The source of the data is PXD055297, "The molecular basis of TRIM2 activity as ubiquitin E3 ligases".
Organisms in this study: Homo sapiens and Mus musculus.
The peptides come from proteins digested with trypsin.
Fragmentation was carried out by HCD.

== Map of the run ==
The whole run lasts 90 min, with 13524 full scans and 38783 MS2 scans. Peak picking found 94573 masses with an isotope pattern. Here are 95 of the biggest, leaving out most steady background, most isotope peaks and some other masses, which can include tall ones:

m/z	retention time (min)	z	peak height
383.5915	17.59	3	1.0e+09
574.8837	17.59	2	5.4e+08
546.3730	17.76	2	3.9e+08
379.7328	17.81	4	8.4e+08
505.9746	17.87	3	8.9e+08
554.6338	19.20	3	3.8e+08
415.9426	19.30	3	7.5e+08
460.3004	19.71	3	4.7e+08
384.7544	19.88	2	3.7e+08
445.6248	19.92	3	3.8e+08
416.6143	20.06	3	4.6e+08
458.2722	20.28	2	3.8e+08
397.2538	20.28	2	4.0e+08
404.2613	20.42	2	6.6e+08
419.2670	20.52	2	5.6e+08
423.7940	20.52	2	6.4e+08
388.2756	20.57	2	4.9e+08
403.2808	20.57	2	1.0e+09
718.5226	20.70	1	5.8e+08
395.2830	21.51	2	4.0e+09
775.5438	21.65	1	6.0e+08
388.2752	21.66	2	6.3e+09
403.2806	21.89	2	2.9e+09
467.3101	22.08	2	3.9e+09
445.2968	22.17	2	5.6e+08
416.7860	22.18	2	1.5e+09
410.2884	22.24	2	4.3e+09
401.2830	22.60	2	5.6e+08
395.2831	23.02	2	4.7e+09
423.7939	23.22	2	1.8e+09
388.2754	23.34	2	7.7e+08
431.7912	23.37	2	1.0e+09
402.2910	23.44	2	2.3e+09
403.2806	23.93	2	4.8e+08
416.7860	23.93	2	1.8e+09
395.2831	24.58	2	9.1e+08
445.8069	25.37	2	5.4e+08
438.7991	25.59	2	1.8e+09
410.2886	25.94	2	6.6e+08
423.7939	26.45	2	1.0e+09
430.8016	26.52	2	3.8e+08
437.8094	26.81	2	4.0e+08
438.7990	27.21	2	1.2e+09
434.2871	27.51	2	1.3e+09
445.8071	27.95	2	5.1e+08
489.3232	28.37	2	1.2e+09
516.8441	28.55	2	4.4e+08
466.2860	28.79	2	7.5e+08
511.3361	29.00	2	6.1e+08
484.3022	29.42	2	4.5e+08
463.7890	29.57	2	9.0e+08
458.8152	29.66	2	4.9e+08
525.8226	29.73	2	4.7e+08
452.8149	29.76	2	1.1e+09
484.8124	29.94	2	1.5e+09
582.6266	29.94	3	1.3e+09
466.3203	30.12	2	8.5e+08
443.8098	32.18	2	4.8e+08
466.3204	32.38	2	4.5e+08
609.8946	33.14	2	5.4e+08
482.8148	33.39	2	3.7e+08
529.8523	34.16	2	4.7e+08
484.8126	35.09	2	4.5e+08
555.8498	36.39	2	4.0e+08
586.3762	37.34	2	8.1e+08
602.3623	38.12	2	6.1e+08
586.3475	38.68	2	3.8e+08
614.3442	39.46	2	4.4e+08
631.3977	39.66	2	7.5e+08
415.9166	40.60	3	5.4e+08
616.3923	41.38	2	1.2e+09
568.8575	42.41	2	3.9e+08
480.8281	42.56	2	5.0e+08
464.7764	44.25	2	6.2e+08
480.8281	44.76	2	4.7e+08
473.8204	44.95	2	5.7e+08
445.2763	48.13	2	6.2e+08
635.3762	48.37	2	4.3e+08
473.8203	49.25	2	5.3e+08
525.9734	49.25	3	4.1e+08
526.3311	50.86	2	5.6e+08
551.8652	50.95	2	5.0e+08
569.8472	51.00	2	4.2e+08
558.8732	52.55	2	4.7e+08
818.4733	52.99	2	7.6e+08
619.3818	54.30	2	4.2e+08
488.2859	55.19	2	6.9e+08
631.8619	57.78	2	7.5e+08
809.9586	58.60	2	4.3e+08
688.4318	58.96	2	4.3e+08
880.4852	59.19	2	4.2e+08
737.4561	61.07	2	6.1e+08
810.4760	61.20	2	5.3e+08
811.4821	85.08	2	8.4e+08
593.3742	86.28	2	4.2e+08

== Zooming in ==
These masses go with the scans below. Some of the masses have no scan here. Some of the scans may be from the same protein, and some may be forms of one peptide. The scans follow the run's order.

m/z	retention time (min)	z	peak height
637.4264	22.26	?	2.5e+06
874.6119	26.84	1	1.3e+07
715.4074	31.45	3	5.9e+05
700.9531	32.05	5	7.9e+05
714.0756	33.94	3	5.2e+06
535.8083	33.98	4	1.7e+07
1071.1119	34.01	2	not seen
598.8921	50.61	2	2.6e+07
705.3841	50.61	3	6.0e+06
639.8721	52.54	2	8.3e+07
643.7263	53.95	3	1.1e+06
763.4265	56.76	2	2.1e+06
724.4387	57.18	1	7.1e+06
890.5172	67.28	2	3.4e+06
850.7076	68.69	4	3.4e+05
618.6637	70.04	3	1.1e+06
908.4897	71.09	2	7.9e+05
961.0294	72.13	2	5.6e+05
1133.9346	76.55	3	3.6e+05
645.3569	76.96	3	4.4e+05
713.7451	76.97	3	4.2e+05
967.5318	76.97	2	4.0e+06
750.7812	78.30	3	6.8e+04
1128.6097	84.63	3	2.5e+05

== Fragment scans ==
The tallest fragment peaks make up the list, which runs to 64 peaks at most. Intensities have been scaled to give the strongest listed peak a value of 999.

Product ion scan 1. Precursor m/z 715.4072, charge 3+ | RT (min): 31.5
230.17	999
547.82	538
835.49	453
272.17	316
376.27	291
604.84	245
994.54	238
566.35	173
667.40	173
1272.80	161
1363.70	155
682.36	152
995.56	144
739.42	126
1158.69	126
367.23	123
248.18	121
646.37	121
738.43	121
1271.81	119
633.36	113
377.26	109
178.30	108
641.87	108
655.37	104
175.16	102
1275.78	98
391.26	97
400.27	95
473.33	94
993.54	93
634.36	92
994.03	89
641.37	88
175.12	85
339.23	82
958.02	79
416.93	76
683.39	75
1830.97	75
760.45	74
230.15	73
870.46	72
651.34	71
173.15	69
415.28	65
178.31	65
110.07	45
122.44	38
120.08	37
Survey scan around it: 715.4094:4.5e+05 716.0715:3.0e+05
Best candidate: [+229.1629]-HGK[+229.1629]PTDNTPATW[+3.9949]K[+229.1629]
Est. probability: 90%
Protein: H/ACA ribonucleoprotein complex subunit DKC1 (Dkc1, Q9ESX5)
Peak assignments: 230.17 [intact tag]; 547.82 [b6++]; 835.49 [y5]; 376.27 [y1]; 604.84 [b7++]; 566.35 [y2]; 667.40 [y3]; 1363.70 [y10]; 682.36 [y10++]; 367.23 [b1]; 738.43 [y4]; 655.37 [b8++]; 391.26 [b3++]; 339.23 [a1]; 415.28 [internal GK[+229.1629]]; 110.07 [imm. H]

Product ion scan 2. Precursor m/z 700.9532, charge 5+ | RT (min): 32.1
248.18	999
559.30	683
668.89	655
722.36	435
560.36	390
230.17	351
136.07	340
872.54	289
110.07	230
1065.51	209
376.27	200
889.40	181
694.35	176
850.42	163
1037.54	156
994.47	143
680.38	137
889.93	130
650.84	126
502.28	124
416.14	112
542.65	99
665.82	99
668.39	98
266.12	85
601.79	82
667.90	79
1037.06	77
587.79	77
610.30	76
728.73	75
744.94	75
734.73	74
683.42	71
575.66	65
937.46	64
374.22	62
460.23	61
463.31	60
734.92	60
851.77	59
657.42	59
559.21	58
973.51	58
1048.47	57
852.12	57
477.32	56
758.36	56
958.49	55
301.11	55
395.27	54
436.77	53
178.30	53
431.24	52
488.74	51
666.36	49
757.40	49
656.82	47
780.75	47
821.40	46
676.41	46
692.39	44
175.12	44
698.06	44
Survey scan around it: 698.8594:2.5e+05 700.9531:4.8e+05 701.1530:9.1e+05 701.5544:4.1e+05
Best candidate: unassigned

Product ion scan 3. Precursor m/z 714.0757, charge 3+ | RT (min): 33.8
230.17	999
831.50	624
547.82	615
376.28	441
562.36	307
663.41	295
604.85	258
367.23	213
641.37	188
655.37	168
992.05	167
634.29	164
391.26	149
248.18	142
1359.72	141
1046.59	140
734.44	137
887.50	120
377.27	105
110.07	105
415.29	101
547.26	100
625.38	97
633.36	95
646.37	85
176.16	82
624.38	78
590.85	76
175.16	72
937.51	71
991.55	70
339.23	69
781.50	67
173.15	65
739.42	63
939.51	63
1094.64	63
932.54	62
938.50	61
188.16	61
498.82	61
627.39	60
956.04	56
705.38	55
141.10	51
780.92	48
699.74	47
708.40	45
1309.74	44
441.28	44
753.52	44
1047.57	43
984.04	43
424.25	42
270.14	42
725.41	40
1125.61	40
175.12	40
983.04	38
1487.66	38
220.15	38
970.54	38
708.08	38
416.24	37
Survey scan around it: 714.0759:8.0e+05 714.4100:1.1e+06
Against scan 1, the neutral mass is about 3.99 Da lighter. Shared peaks include that scan's b1, b3++, b6++, b7++, b8++ and y1. Moved by the same mass: that scan's y2 to 562.36, y3 to 663.41, y4 to 734.44, y5 to 831.50, y10 to 1359.72.
Best candidate: [+229.1629]-HGK[+229.1629]PTDNTPATWK[+229.1629]
Est. probability: 99%
Protein: H/ACA ribonucleoprotein complex subunit DKC1 (Dkc1, Q9ESX5)
Peak assignments: 230.17 [intact tag]; 831.50 [y5]; 547.82 [b6++]; 376.28 [y1]; 562.36 [y2]; 663.41 [y3]; 604.85 [b7++]; 367.23 [b1]; 655.37 [b8++]; 391.26 [b3++]; 1359.72 [y10]; 1046.59 [y7]; 734.44 [y4]; 887.50 [y12++]; 110.07 [imm. H]; 415.29 [internal GK[+229.1629]]; 339.23 [a1]; 781.50 [b3]; 739.42 [b10++]; 1094.64 [b6]; 932.54 [y6]; 780.92 [b11-H2O++]; 708.40 [parent-NH3+++]; 1309.74 [b8]; 753.52 [a3]; 424.25 [b2]; 270.14 [internal TPA]; 708.08 [parent-H2O+++]

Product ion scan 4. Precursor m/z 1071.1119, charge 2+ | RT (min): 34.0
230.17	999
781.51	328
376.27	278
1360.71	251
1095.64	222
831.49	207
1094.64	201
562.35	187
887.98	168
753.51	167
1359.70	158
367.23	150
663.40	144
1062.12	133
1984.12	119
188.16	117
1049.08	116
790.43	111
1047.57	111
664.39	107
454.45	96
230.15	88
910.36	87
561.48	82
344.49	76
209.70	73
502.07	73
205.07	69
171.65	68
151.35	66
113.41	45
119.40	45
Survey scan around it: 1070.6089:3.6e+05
Best candidate: [+229.1629]-HGK[+229.1629]PTDNTPATWK[+229.1629] via the M+1 peak
Est. probability: 99%
Protein: H/ACA ribonucleoprotein complex subunit DKC1 (Dkc1, Q9ESX5)
Peak assignments: 230.17 [intact tag]; 781.51 [b3]; 376.27 [y1]; 1360.71 [y10 isotope]; 1095.64 [b6 isotope]; 831.49 [y5]; 1094.64 [b6]; 562.35 [y2]; 753.51 [a3]; 1359.70 [y10]; 367.23 [b1]; 663.40 [y3]

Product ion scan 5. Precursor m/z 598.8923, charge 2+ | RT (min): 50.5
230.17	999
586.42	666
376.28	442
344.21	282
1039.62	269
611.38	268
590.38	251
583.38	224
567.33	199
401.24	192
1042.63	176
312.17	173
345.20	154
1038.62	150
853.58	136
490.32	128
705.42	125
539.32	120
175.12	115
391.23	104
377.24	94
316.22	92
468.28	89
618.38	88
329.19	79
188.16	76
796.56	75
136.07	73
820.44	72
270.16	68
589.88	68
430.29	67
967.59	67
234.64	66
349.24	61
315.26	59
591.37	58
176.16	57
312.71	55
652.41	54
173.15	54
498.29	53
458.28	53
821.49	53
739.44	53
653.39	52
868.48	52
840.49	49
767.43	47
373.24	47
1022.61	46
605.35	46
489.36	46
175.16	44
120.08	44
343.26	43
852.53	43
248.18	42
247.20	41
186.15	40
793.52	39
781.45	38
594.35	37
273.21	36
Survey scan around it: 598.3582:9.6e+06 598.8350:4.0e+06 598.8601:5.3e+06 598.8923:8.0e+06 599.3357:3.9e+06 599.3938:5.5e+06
Best candidate: [+229.1629]-NGPLPLK[+229.1629]
Est. probability: 99%
Protein: Polycomb group RING finger protein 2 (Pcgf2, P23798) (or a close relative)
Peak assignments: 230.17 [intact tag]; 586.42 [y3]; 376.28 [y1]; 344.21 [b1]; 611.38 [b4]; 590.38 [parent-NH3++]; 583.38 [a4]; 401.24 [b2]; 853.58 [y6]; 316.22 [a1]; 796.56 [y5]; 498.29 [b3]; 373.24 [a2]; 489.36 [y2]; 594.35 [b4-NH3]

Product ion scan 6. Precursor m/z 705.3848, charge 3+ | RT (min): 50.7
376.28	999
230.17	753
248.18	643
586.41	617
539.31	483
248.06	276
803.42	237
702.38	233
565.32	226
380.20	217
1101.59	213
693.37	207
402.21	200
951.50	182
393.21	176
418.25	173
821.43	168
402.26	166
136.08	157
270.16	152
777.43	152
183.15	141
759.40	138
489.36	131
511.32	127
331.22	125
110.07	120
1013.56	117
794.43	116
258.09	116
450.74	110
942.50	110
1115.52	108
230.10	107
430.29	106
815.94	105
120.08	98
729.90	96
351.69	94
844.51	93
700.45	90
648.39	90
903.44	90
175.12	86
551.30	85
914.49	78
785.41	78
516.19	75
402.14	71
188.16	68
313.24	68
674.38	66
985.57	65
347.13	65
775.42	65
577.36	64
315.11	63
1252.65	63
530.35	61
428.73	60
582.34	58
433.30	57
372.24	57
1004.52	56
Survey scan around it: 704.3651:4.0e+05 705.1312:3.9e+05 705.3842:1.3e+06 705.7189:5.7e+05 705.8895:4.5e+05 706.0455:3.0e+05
Best candidate: [+229.1629]-TAHYTPLPC[+57.0215]GSNPLK[+229.1629]
Est. probability: 99%
Protein: H/ACA ribonucleoprotein complex subunit DKC1 (Dkc1, Q9ESX5)
Peak assignments: 376.28 [y1]; 230.17 [intact tag]; 586.41 [y3]; 539.31 [b3]; 803.42 [b5]; 702.38 [b4]; 1101.59 [y8]; 402.21 [b5++]; 393.21 [b5-H2O++]; 402.26 [b2]; 136.08 [imm. Y]; 270.16 [b3++]; 489.36 [y2]; 511.32 [a3]; 331.22 [b1]; 110.07 [imm. H]; 1013.56 [b7]; 258.09 [internal PC[+57.0215]]; 450.74 [b6++]; 230.10 [internal PC[+57.0215]-CO]; 351.69 [b4++]; 844.51 [y6]; 700.45 [y4]; 551.30 [y8++]; 785.41 [b5-H2O]; 516.19 [internal PC[+57.0215]GSN]; 402.14 [internal PC[+57.0215]GS]; 674.38 [a4]; 985.57 [a7]; 315.11 [internal PC[+57.0215]G]

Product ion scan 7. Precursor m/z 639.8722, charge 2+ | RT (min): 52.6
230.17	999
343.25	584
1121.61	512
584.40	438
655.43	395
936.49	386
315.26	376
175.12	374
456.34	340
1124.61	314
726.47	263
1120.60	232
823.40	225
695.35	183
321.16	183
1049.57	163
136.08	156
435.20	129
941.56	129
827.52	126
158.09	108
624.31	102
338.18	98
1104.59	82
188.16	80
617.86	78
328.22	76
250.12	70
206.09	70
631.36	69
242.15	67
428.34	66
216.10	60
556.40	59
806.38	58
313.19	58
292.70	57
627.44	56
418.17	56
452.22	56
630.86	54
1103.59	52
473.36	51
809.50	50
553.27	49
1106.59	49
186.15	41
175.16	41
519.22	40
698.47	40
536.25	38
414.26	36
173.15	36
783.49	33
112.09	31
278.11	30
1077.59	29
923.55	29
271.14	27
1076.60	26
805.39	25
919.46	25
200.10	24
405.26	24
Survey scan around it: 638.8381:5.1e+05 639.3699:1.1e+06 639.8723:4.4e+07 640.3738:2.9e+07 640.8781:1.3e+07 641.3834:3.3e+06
Best candidate: [+229.1629]-LLQAATNYR
Est. probability: 99%
Protein: Mannose-P-dolichol utilization defect 1 protein (Mpdu1, Q9R0Q9)
Peak assignments: 230.17 [intact tag]; 343.25 [b1]; 584.40 [b3]; 655.43 [b4]; 936.49 [y8]; 315.26 [a1]; 175.12 [y1]; 456.34 [b2]; 726.47 [b5]; 823.40 [y7]; 695.35 [y6]; 321.16 [y2-NH3]; 136.08 [imm. Y]; 435.20 [y3-NH3]; 941.56 [b7]; 827.52 [b6]; 158.09 [y1-NH3]; 624.31 [y5]; 338.18 [y2]; 250.12 [internal NY-CO]; 631.36 [parent-NH3++]; 242.15 [internal LQ]; 428.34 [a2]; 216.10 [internal TN]; 556.40 [a3]; 806.38 [y7-NH3]; 313.19 [internal LQA]; 627.44 [a4]; 452.22 [y3]; 630.86 [parent-H2O++]; 809.50 [b6-H2O]; 553.27 [y4]; 698.47 [a5]; 536.25 [y4-NH3]; 112.09 [imm. R-NH3]; 278.11 [internal NY]; 923.55 [b7-H2O]; 271.14 [internal QAA]; 805.39 [y7-H2O]; 919.46 [y8-NH3]; 200.10 [internal QA]

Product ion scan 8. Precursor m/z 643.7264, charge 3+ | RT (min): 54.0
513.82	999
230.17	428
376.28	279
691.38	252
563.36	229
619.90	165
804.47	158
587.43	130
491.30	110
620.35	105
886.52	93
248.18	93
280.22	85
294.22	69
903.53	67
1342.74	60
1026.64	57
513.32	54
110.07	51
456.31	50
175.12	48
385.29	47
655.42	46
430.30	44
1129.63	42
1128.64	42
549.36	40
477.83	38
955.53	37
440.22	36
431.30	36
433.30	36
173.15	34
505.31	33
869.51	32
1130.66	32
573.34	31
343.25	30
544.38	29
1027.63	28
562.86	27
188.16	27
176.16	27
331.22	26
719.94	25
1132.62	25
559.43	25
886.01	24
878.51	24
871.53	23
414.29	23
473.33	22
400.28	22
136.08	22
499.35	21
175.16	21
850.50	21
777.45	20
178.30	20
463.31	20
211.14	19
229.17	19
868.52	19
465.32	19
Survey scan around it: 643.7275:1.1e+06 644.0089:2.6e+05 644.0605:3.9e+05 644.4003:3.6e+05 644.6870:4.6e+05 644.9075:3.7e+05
Best candidate: [+229.1629]-K[+229.1629]PINDVLAEDK[+229.1629]
Est. probability: 99%
Protein: Small ribosomal subunit protein mS22 (Mrps22, Q9CXW2)
Peak assignments: 513.82 [b5++]; 230.17 [intact tag]; 376.28 [y1]; 691.38 [y4]; 563.36 [b6++]; 619.90 [b7++]; 804.47 [y5]; 587.43 [b1]; 491.30 [y2]; 294.22 [b1++]; 903.53 [y6]; 1342.74 [y10]; 1026.64 [b5]; 456.31 [b4++]; 655.42 [b8++]; 440.22 [internal PIND]; 505.31 [b5-NH3++]; 719.94 [b9++]; 559.43 [a1]; 777.45 [b10++]; 211.14 [internal PI]

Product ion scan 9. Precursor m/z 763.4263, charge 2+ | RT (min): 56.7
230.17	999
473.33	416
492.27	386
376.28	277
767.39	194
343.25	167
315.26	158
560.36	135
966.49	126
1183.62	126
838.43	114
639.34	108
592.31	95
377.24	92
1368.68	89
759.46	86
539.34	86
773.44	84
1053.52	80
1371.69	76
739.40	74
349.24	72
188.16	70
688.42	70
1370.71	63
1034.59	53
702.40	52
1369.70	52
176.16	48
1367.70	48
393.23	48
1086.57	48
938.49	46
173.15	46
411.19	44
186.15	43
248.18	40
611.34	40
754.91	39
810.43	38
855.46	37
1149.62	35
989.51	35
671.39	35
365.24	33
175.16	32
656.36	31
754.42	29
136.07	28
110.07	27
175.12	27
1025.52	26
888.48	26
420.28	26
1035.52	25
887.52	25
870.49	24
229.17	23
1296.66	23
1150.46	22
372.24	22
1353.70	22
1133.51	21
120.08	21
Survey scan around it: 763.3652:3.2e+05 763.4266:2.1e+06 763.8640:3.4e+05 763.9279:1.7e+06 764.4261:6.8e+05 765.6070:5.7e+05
Best candidate: [+229.1629]-FDFQAQSPK[+229.1629]
Est. probability: 99%
Protein: Vinexin (Sorbs3, Q9R1Z8)
Peak assignments: 230.17 [intact tag]; 473.33 [y2]; 492.27 [b2]; 376.28 [y1]; 767.39 [b4]; 560.36 [y3]; 966.49 [b6]; 838.43 [b5]; 639.34 [b3]; 377.24 [b1]; 759.46 [y5]; 1053.52 [b7]; 739.40 [a4]; 349.24 [a1]; 688.42 [y4]; 1034.59 [y7]; 938.49 [a6]; 611.34 [a3]; 754.91 [parent-NH3++]; 810.43 [a5]; 1149.62 [y8]; 671.39 [y4-NH3]; 754.42 [parent-H2O++]; 887.52 [y6]; 870.49 [y6-NH3]; 120.08 [imm. F]

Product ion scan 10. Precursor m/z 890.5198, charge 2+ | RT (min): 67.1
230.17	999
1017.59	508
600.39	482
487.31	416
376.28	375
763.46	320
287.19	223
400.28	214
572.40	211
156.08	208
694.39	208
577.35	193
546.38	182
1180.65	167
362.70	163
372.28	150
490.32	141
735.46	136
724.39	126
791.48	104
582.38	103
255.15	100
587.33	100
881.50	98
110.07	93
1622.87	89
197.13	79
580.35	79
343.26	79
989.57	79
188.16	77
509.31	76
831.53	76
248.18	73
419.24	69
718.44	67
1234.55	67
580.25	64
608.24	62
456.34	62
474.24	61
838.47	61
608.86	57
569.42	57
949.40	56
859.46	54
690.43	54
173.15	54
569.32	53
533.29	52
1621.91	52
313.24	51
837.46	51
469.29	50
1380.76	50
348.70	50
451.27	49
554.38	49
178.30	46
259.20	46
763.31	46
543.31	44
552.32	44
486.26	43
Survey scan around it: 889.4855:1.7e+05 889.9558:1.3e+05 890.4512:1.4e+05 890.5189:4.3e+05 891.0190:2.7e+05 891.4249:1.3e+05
Best candidate: [+229.1629]-GISIYPETLSNK[+229.1629]
Est. probability: 99%
Protein: Synaptotagmin-11 (Syt11, Q9R0N3)
Peak assignments: 230.17 [intact tag]; 1017.59 [y7]; 600.39 [b4]; 487.31 [b3]; 376.28 [y1]; 763.46 [b5]; 287.19 [b1]; 400.28 [b2]; 572.40 [a4]; 577.35 [y3]; 1180.65 [y8]; 372.28 [a2]; 490.32 [y2]; 735.46 [a5]; 791.48 [y5]; 582.38 [b4-H2O]; 881.50 [parent-H2O++]; 989.57 [b7]; 690.43 [y4]; 1380.76 [y10]; 259.20 [a1]

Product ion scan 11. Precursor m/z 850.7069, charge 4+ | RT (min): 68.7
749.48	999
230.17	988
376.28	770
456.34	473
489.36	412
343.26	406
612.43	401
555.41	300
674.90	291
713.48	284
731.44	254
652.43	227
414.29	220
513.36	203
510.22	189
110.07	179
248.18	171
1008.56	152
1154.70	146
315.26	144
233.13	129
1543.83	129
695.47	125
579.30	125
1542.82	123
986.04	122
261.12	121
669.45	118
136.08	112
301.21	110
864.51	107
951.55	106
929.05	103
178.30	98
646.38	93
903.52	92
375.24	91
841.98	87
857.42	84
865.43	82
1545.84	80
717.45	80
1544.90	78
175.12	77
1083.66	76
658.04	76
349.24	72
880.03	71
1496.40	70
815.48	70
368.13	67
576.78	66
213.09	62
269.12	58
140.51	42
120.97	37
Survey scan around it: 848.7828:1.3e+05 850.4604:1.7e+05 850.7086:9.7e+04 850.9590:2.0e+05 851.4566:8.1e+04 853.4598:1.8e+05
Best candidate: [+229.1629]-ALVVTIQEAHGLPVM[+15.9949]DDQTQGSDPYIK[+229.1629]
Est. probability: 90%
Protein: Synaptotagmin-11 (Syt11, Q9R0N3)
Peak assignments: 749.48 [y4]; 230.17 [intact tag]; 376.28 [y1]; 489.36 [y2]; 612.43 [b4]; 674.90 [b11++]; 713.48 [b5]; 731.44 [b12++]; 652.43 [y3]; 414.29 [b2]; 513.36 [b3]; 110.07 [imm. H]; 1008.56 [y7]; 1154.70 [b9]; 233.13 [internal PY-CO]; 695.47 [b5-H2O]; 261.12 [internal PY]; 136.08 [imm. Y]; 301.21 [b1]; 864.51 [y5]; 951.55 [y6]; 646.38 [b10++]; 375.24 [y4++]; 1083.66 [b8]; 213.09 [internal DP]

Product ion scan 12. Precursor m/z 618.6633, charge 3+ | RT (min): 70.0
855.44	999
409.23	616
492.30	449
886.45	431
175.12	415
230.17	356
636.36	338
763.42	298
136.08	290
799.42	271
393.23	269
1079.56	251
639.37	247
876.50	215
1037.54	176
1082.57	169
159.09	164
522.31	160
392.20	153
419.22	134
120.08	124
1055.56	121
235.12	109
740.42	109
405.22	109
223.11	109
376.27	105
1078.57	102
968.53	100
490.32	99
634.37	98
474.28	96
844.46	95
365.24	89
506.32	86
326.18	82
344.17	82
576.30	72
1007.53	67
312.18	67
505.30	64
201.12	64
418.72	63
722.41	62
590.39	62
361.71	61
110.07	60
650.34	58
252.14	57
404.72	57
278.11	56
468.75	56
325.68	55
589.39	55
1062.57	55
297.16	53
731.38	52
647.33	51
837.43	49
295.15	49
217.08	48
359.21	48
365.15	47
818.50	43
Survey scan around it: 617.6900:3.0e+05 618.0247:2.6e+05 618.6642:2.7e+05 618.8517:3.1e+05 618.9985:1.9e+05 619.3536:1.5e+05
Best candidate: [+229.1629]-YVFTDISYNIPHR
Est. probability: 99%
Protein: Small ribosomal subunit protein mS22 (Mrps22, Q9CXW2)
Peak assignments: 855.44 [b5]; 409.23 [y3]; 492.30 [b2]; 886.45 [y7]; 175.12 [y1]; 230.17 [intact tag]; 636.36 [y5]; 136.08 [imm. Y]; 799.42 [y6]; 393.23 [b1]; 639.37 [b3]; 1037.54 [b7-H2O]; 522.31 [y4]; 392.20 [y3-NH3]; 120.08 [imm. F]; 1055.56 [b7]; 235.12 [internal PH]; 740.42 [b4]; 968.53 [b6]; 365.24 [a1]; 312.18 [y2]; 201.12 [internal IS]; 722.41 [b4-H2O]; 110.07 [imm. H]; 278.11 [internal YN]; 731.38 [y12++]; 837.43 [b5-H2O]; 295.15 [y2-NH3]; 217.08 [internal TD]; 365.15 [internal SYN]
Probable second peptide in the scan: [+229.1629]-YIQELWR/2 at m/z 618.85, with 474.28 [y3]; 506.32 [b2]; 634.37 [b3]; 763.42 [b4]; 844.46 [y6]; 876.50 [b5]

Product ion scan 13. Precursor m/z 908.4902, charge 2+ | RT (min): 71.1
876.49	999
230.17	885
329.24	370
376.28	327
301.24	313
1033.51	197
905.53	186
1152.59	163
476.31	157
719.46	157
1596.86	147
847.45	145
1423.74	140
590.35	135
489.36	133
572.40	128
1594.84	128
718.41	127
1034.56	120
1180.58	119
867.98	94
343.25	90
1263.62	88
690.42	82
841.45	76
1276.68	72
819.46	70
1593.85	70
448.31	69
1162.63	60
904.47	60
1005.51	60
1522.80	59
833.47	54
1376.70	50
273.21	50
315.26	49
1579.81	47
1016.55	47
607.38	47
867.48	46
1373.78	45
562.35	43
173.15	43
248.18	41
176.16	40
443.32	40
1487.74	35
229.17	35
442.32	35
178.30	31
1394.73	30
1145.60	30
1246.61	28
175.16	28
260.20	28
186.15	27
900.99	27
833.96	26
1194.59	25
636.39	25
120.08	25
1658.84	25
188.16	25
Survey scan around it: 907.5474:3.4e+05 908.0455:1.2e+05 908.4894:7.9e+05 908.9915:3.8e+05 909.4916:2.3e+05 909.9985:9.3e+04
Best candidate: [+229.1629]-VFNQEGEFM[+15.9949]LK[+229.1629]
Est. probability: 99%
Protein: Tripartite motif-containing protein 2 (Trim2, Q9ESN6)
Peak assignments: 876.49 [parent-CH4SO++]; 230.17 [intact tag]; 329.24 [b1]; 376.28 [y1]; 301.24 [a1]; 1033.51 [b7]; 905.53 [y6-CH4SO]; 1152.59 [a8]; 476.31 [b2]; 719.46 [y4-CH4SO]; 847.45 [b5]; 1423.74 [y10-CH4SO]; 590.35 [b3]; 489.36 [y2]; 572.40 [y3-CH4SO]; 718.41 [b4]; 1180.58 [b8]; 1263.62 [b9-CH4SO]; 1276.68 [y9-CH4SO]; 819.46 [a5]; 448.31 [a2]; 1162.63 [y8-CH4SO]; 904.47 [b6]; 1005.51 [a7]; 1376.70 [b10-CH4SO]; 562.35 [a3]; 1487.74 [y10]; 636.39 [y3]; 120.08 [imm. F]

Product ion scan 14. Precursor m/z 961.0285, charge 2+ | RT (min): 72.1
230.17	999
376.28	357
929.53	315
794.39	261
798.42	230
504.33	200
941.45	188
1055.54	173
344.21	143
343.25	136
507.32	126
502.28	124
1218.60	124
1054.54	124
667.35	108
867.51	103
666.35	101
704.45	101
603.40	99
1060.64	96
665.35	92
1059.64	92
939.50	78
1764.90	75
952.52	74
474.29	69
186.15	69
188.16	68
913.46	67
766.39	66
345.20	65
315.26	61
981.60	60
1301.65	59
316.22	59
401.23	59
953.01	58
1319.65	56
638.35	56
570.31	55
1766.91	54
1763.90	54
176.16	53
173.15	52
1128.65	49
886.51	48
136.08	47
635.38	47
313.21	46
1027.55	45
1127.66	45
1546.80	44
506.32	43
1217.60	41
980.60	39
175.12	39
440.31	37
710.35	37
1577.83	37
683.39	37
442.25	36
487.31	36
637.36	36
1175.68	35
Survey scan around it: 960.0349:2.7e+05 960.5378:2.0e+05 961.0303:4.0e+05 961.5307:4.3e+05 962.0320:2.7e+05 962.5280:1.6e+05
Best candidate: [+229.1629]-NGTYEFLYTVQK[+229.1629]
Est. probability: 99%
Protein: Tripartite motif-containing protein 2 (Trim2, Q9ESN6)
Peak assignments: 230.17 [intact tag]; 376.28 [y1]; 794.39 [b5]; 504.33 [y2]; 941.45 [b6]; 344.21 [b1]; 502.28 [b3]; 1054.54 [b7]; 867.51 [y5]; 704.45 [y4]; 603.40 [y3]; 665.35 [b4]; 474.29 [a3]; 913.46 [a6]; 766.39 [a5]; 316.22 [a1]; 401.23 [b2]; 136.08 [imm. Y]; 1127.66 [y7]; 1217.60 [b8]; 980.60 [y6]; 1577.83 [y11]; 487.31 [y2-NH3]

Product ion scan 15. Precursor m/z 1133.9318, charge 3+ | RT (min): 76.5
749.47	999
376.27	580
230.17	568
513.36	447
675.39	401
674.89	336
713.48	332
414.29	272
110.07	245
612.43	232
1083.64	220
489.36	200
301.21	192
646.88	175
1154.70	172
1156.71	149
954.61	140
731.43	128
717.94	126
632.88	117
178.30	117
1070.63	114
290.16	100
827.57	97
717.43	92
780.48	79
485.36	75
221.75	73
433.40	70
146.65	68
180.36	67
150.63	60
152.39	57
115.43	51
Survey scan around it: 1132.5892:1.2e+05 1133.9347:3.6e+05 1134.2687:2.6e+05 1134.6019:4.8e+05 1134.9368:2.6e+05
Same neutral mass as scan 11, in a different charge state, but 8 min later. Recurring here: that scan's b5, b8, b9, b11++, b12++, y1, y2 and y4.
Best candidate: [+229.1629]-ALVVTIQEAHGLPVM[+15.9949]DDQTQGSDPYIK[+229.1629]
Est. probability: 99%
Protein: Synaptotagmin-11 (Syt11, Q9R0N3)
Peak assignments: 749.47 [y4]; 376.27 [y1]; 230.17 [intact tag]; 513.36 [b3]; 675.39 [b11++ isotope]; 674.89 [b11++]; 713.48 [b5]; 414.29 [b2]; 110.07 [imm. H]; 612.43 [b4]; 1083.64 [b8]; 489.36 [y2]; 301.21 [b1]; 1154.70 [b9]; 954.61 [b7]; 731.43 [b12++]; 485.36 [a3]

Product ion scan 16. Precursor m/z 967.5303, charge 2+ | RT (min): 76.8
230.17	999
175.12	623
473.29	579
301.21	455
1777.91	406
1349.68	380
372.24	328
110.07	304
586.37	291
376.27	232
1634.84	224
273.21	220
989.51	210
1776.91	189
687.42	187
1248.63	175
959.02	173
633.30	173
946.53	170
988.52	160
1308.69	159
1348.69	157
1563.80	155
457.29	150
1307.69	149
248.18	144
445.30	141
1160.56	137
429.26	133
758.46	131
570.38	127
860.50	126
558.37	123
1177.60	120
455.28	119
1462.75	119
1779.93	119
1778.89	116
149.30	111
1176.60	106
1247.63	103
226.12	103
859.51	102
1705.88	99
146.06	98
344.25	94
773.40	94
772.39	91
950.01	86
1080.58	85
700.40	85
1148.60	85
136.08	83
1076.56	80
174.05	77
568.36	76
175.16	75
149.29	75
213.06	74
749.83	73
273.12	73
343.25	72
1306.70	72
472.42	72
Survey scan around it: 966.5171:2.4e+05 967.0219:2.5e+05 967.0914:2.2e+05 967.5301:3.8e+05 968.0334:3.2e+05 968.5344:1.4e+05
Best candidate: [+229.1629]-AATITATSPGALW[+3.9949]GLDR
Est. probability: 85%
Protein: cAMP-dependent protein kinase type II-beta regulatory subunit (Prkar2b, P31324)
Peak assignments: 230.17 [intact tag]; 175.12 [y1]; 473.29 [b3]; 301.21 [b1]; 372.24 [b2]; 586.37 [b4]; 273.21 [a1]; 687.42 [b5]; 959.02 [parent-NH3++]; 633.30 [y5-NH3]; 946.53 [b8]; 988.52 [y9]; 1348.69 [y13]; 445.30 [a3]; 758.46 [b6]; 1177.60 [y11 isotope]; 455.28 [b3-H2O]; 1176.60 [y11]; 1247.63 [y12]; 226.12 [internal PGA]; 859.51 [b7]; 344.25 [a2]; 773.40 [y15-NH3++]; 568.36 [b4-H2O]; 273.12 [y2-NH3]

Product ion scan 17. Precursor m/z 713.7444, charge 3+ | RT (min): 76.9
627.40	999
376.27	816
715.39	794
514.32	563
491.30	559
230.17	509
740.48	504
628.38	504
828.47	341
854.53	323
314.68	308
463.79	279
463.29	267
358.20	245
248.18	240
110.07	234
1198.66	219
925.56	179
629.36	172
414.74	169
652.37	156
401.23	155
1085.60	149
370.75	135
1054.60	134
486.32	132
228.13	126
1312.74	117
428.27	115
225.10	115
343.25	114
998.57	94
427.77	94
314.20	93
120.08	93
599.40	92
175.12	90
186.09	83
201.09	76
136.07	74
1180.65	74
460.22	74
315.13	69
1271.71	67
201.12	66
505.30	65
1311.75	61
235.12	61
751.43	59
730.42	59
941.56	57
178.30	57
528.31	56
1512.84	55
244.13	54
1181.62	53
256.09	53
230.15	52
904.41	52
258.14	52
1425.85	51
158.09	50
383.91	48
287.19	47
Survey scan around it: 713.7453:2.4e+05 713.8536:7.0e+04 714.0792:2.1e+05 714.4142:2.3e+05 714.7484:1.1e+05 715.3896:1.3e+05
Best candidate: [+229.1629]-GNLLINAESGLLSHDK[+229.1629]
Est. probability: 99%
Protein: Synaptotagmin-11 (Syt11, Q9R0N3)
Peak assignments: 627.40 [b4]; 376.27 [y1]; 715.39 [y4]; 514.32 [b3]; 491.30 [y2]; 230.17 [intact tag]; 740.48 [b5]; 828.47 [y5]; 854.53 [b6]; 314.68 [y3++]; 358.20 [y4++]; 110.07 [imm. H]; 1198.66 [b10]; 925.56 [b7]; 414.74 [y5++]; 401.23 [b2]; 1085.60 [y8]; 1054.60 [b8]; 486.32 [a3]; 228.13 [internal NL]; 225.10 [internal SH]; 998.57 [y7]; 599.40 [a4]; 186.09 [internal NA]; 201.09 [internal AE]; 1180.65 [b10-H2O]; 315.13 [internal NAE]; 201.12 [internal LS]; 1311.75 [b11]; 941.56 [y6]; 1181.62 [b10-NH3]; 258.14 [internal SGL]; 158.09 [internal NA-CO]; 287.19 [b1]

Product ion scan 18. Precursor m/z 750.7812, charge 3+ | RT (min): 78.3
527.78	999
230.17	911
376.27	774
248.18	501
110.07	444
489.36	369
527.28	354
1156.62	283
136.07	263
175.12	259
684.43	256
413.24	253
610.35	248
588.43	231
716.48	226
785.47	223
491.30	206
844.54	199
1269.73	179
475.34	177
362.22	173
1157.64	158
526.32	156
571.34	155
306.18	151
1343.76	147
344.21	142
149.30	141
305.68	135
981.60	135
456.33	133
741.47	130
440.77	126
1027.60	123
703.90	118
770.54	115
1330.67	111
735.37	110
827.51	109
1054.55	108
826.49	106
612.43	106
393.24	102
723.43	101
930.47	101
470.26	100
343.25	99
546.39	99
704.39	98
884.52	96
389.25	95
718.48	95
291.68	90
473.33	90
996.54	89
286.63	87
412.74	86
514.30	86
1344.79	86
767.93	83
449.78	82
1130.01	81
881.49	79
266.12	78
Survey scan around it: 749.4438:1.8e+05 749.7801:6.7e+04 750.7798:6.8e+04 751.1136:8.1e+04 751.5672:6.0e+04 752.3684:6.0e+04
Best candidate: [+229.1629]-NGGLITLEELHQQVLK[+229.1629]
Est. probability: 99%
Protein: Vacuolar-sorting protein SNF8 (Snf8, Q9CZ28)
Peak assignments: 230.17 [intact tag]; 376.27 [y1]; 110.07 [imm. H]; 489.36 [y2]; 1156.62 [b9]; 684.43 [b5]; 588.43 [y3]; 716.48 [y4]; 785.47 [b6]; 491.30 [y6++]; 844.54 [y5]; 1269.73 [b10]; 571.34 [b4]; 344.21 [b1]; 981.60 [y6]; 1027.60 [b8]; 703.90 [b11++]; 827.51 [y5-NH3]; 767.93 [b12++]; 881.49 [b14++]

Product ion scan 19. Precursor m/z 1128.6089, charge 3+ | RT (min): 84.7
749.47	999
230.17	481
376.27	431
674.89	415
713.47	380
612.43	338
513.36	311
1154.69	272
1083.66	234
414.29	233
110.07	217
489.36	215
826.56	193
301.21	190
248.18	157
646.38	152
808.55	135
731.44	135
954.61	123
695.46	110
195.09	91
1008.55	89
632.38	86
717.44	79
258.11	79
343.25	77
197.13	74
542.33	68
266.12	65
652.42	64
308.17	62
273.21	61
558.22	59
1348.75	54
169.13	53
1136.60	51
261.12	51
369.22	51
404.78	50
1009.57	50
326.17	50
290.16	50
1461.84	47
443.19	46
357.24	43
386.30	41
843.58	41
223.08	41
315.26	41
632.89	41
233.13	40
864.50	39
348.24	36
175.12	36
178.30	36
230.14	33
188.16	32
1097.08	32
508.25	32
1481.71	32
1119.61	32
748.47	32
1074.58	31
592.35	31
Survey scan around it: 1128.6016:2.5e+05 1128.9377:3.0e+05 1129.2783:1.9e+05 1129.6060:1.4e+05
Relative to scan 15, this peptide measures about 15.97 Da lighter. Recurring here: that scan's b7, b8, b9, b11++, b12++, y1, y2 and y4.
Best candidate: [+229.1629]-ALVVTIQEAHGLPVMDDQTQGSDPYIK[+229.1629]
Est. probability: 90%
Protein: Synaptotagmin-11 (Syt11, Q9R0N3)
Peak assignments: 749.47 [y4]; 230.17 [intact tag]; 376.27 [y1]; 674.89 [b11++]; 713.47 [b5]; 612.43 [b4]; 513.36 [b3]; 1154.69 [b9]; 1083.66 [b8]; 414.29 [b2]; 110.07 [imm. H]; 489.36 [y2]; 826.56 [b6]; 301.21 [b1]; 646.38 [b10++]; 808.55 [b6-H2O]; 731.44 [b12++]; 954.61 [b7]; 695.46 [b5-H2O]; 195.09 [internal HG]; 1008.55 [y7]; 258.11 [internal QE]; 197.13 [internal PV]; 266.12 [internal AHG]; 652.42 [y3]; 308.17 [internal HGL]; 273.21 [a1]; 558.22 [internal PVMDD]; 169.13 [internal PV-CO]; 1136.60 [y8]; 261.12 [internal PY]; 443.19 [internal PVMD]; 386.30 [a2]; 233.13 [internal PY-CO]; 864.50 [y5]

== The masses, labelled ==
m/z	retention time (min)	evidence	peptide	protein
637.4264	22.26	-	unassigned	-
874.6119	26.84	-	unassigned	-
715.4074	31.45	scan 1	[+229.1629]-HGK[+229.1629]PTDNTPATW[+3.9949]K[+229.1629]	Dkc1
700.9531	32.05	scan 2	unassigned	-
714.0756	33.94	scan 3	[+229.1629]-HGK[+229.1629]PTDNTPATWK[+229.1629]	Dkc1
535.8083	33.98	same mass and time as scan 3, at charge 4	[+229.1629]-HGK[+229.1629]PTDNTPATWK[+229.1629]	Dkc1
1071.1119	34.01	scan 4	[+229.1629]-HGK[+229.1629]PTDNTPATWK[+229.1629] via the M+1 peak	Dkc1
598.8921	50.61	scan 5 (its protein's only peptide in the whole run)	[+229.1629]-NGPLPLK[+229.1629]	Pcgf2 (or a close relative) (rests on one peptide)
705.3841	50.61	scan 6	[+229.1629]-TAHYTPLPC[+57.0215]GSNPLK[+229.1629]	Dkc1
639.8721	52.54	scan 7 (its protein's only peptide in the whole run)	[+229.1629]-LLQAATNYR	Mpdu1 (rests on one peptide)
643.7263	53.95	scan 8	[+229.1629]-K[+229.1629]PINDVLAEDK[+229.1629]	Mrps22
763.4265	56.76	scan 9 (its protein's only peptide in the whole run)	[+229.1629]-FDFQAQSPK[+229.1629]	Sorbs3 (rests on one peptide)
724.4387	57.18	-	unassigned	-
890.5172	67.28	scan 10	[+229.1629]-GISIYPETLSNK[+229.1629]	Syt11
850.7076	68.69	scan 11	[+229.1629]-ALVVTIQEAHGLPVM[+15.9949]DDQTQGSDPYIK[+229.1629]	Syt11
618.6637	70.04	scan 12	[+229.1629]-YVFTDISYNIPHR	Mrps22
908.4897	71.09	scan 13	[+229.1629]-VFNQEGEFM[+15.9949]LK[+229.1629]	Trim2
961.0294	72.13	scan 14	[+229.1629]-NGTYEFLYTVQK[+229.1629]	Trim2
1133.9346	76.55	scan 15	[+229.1629]-ALVVTIQEAHGLPVM[+15.9949]DDQTQGSDPYIK[+229.1629]	Syt11
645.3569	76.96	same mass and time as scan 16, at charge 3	[+229.1629]-AATITATSPGALW[+3.9949]GLDR	Prkar2b
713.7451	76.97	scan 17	[+229.1629]-GNLLINAESGLLSHDK[+229.1629]	Syt11
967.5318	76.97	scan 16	[+229.1629]-AATITATSPGALW[+3.9949]GLDR	Prkar2b
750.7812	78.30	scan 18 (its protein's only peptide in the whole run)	[+229.1629]-NGGLITLEELHQQVLK[+229.1629]	Snf8 (rests on one peptide)
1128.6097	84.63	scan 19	[+229.1629]-ALVVTIQEAHGLPVMDDQTQGSDPYIK[+229.1629]	Syt11

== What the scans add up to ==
- Scans 1, 3, 4 and 6: 2 peptides of H/ACA ribonucleoprotein complex subunit DKC1 (Dkc1, Q9ESX5). These scans cover residues 66-80 and 401-413 of its 509 residues.
- Scans 8 and 12: 2 peptides of Small ribosomal subunit protein mS22 (Mrps22, Q9CXW2). These scans cover residues 135-145 and 155-167 of its 359 residues.
- Scans 10, 11, 15, 17 and 19: 3 peptides of Synaptotagmin-11 (Syt11, Q9R0N3). These scans cover residues 61-72, 92-107 and 172-198 of its 430 residues.
- Scans 13 and 14: 2 peptides of Tripartite motif-containing protein 2 (Trim2, Q9ESN6). These scans cover residues 386-397 and 648-658 of its 744 residues.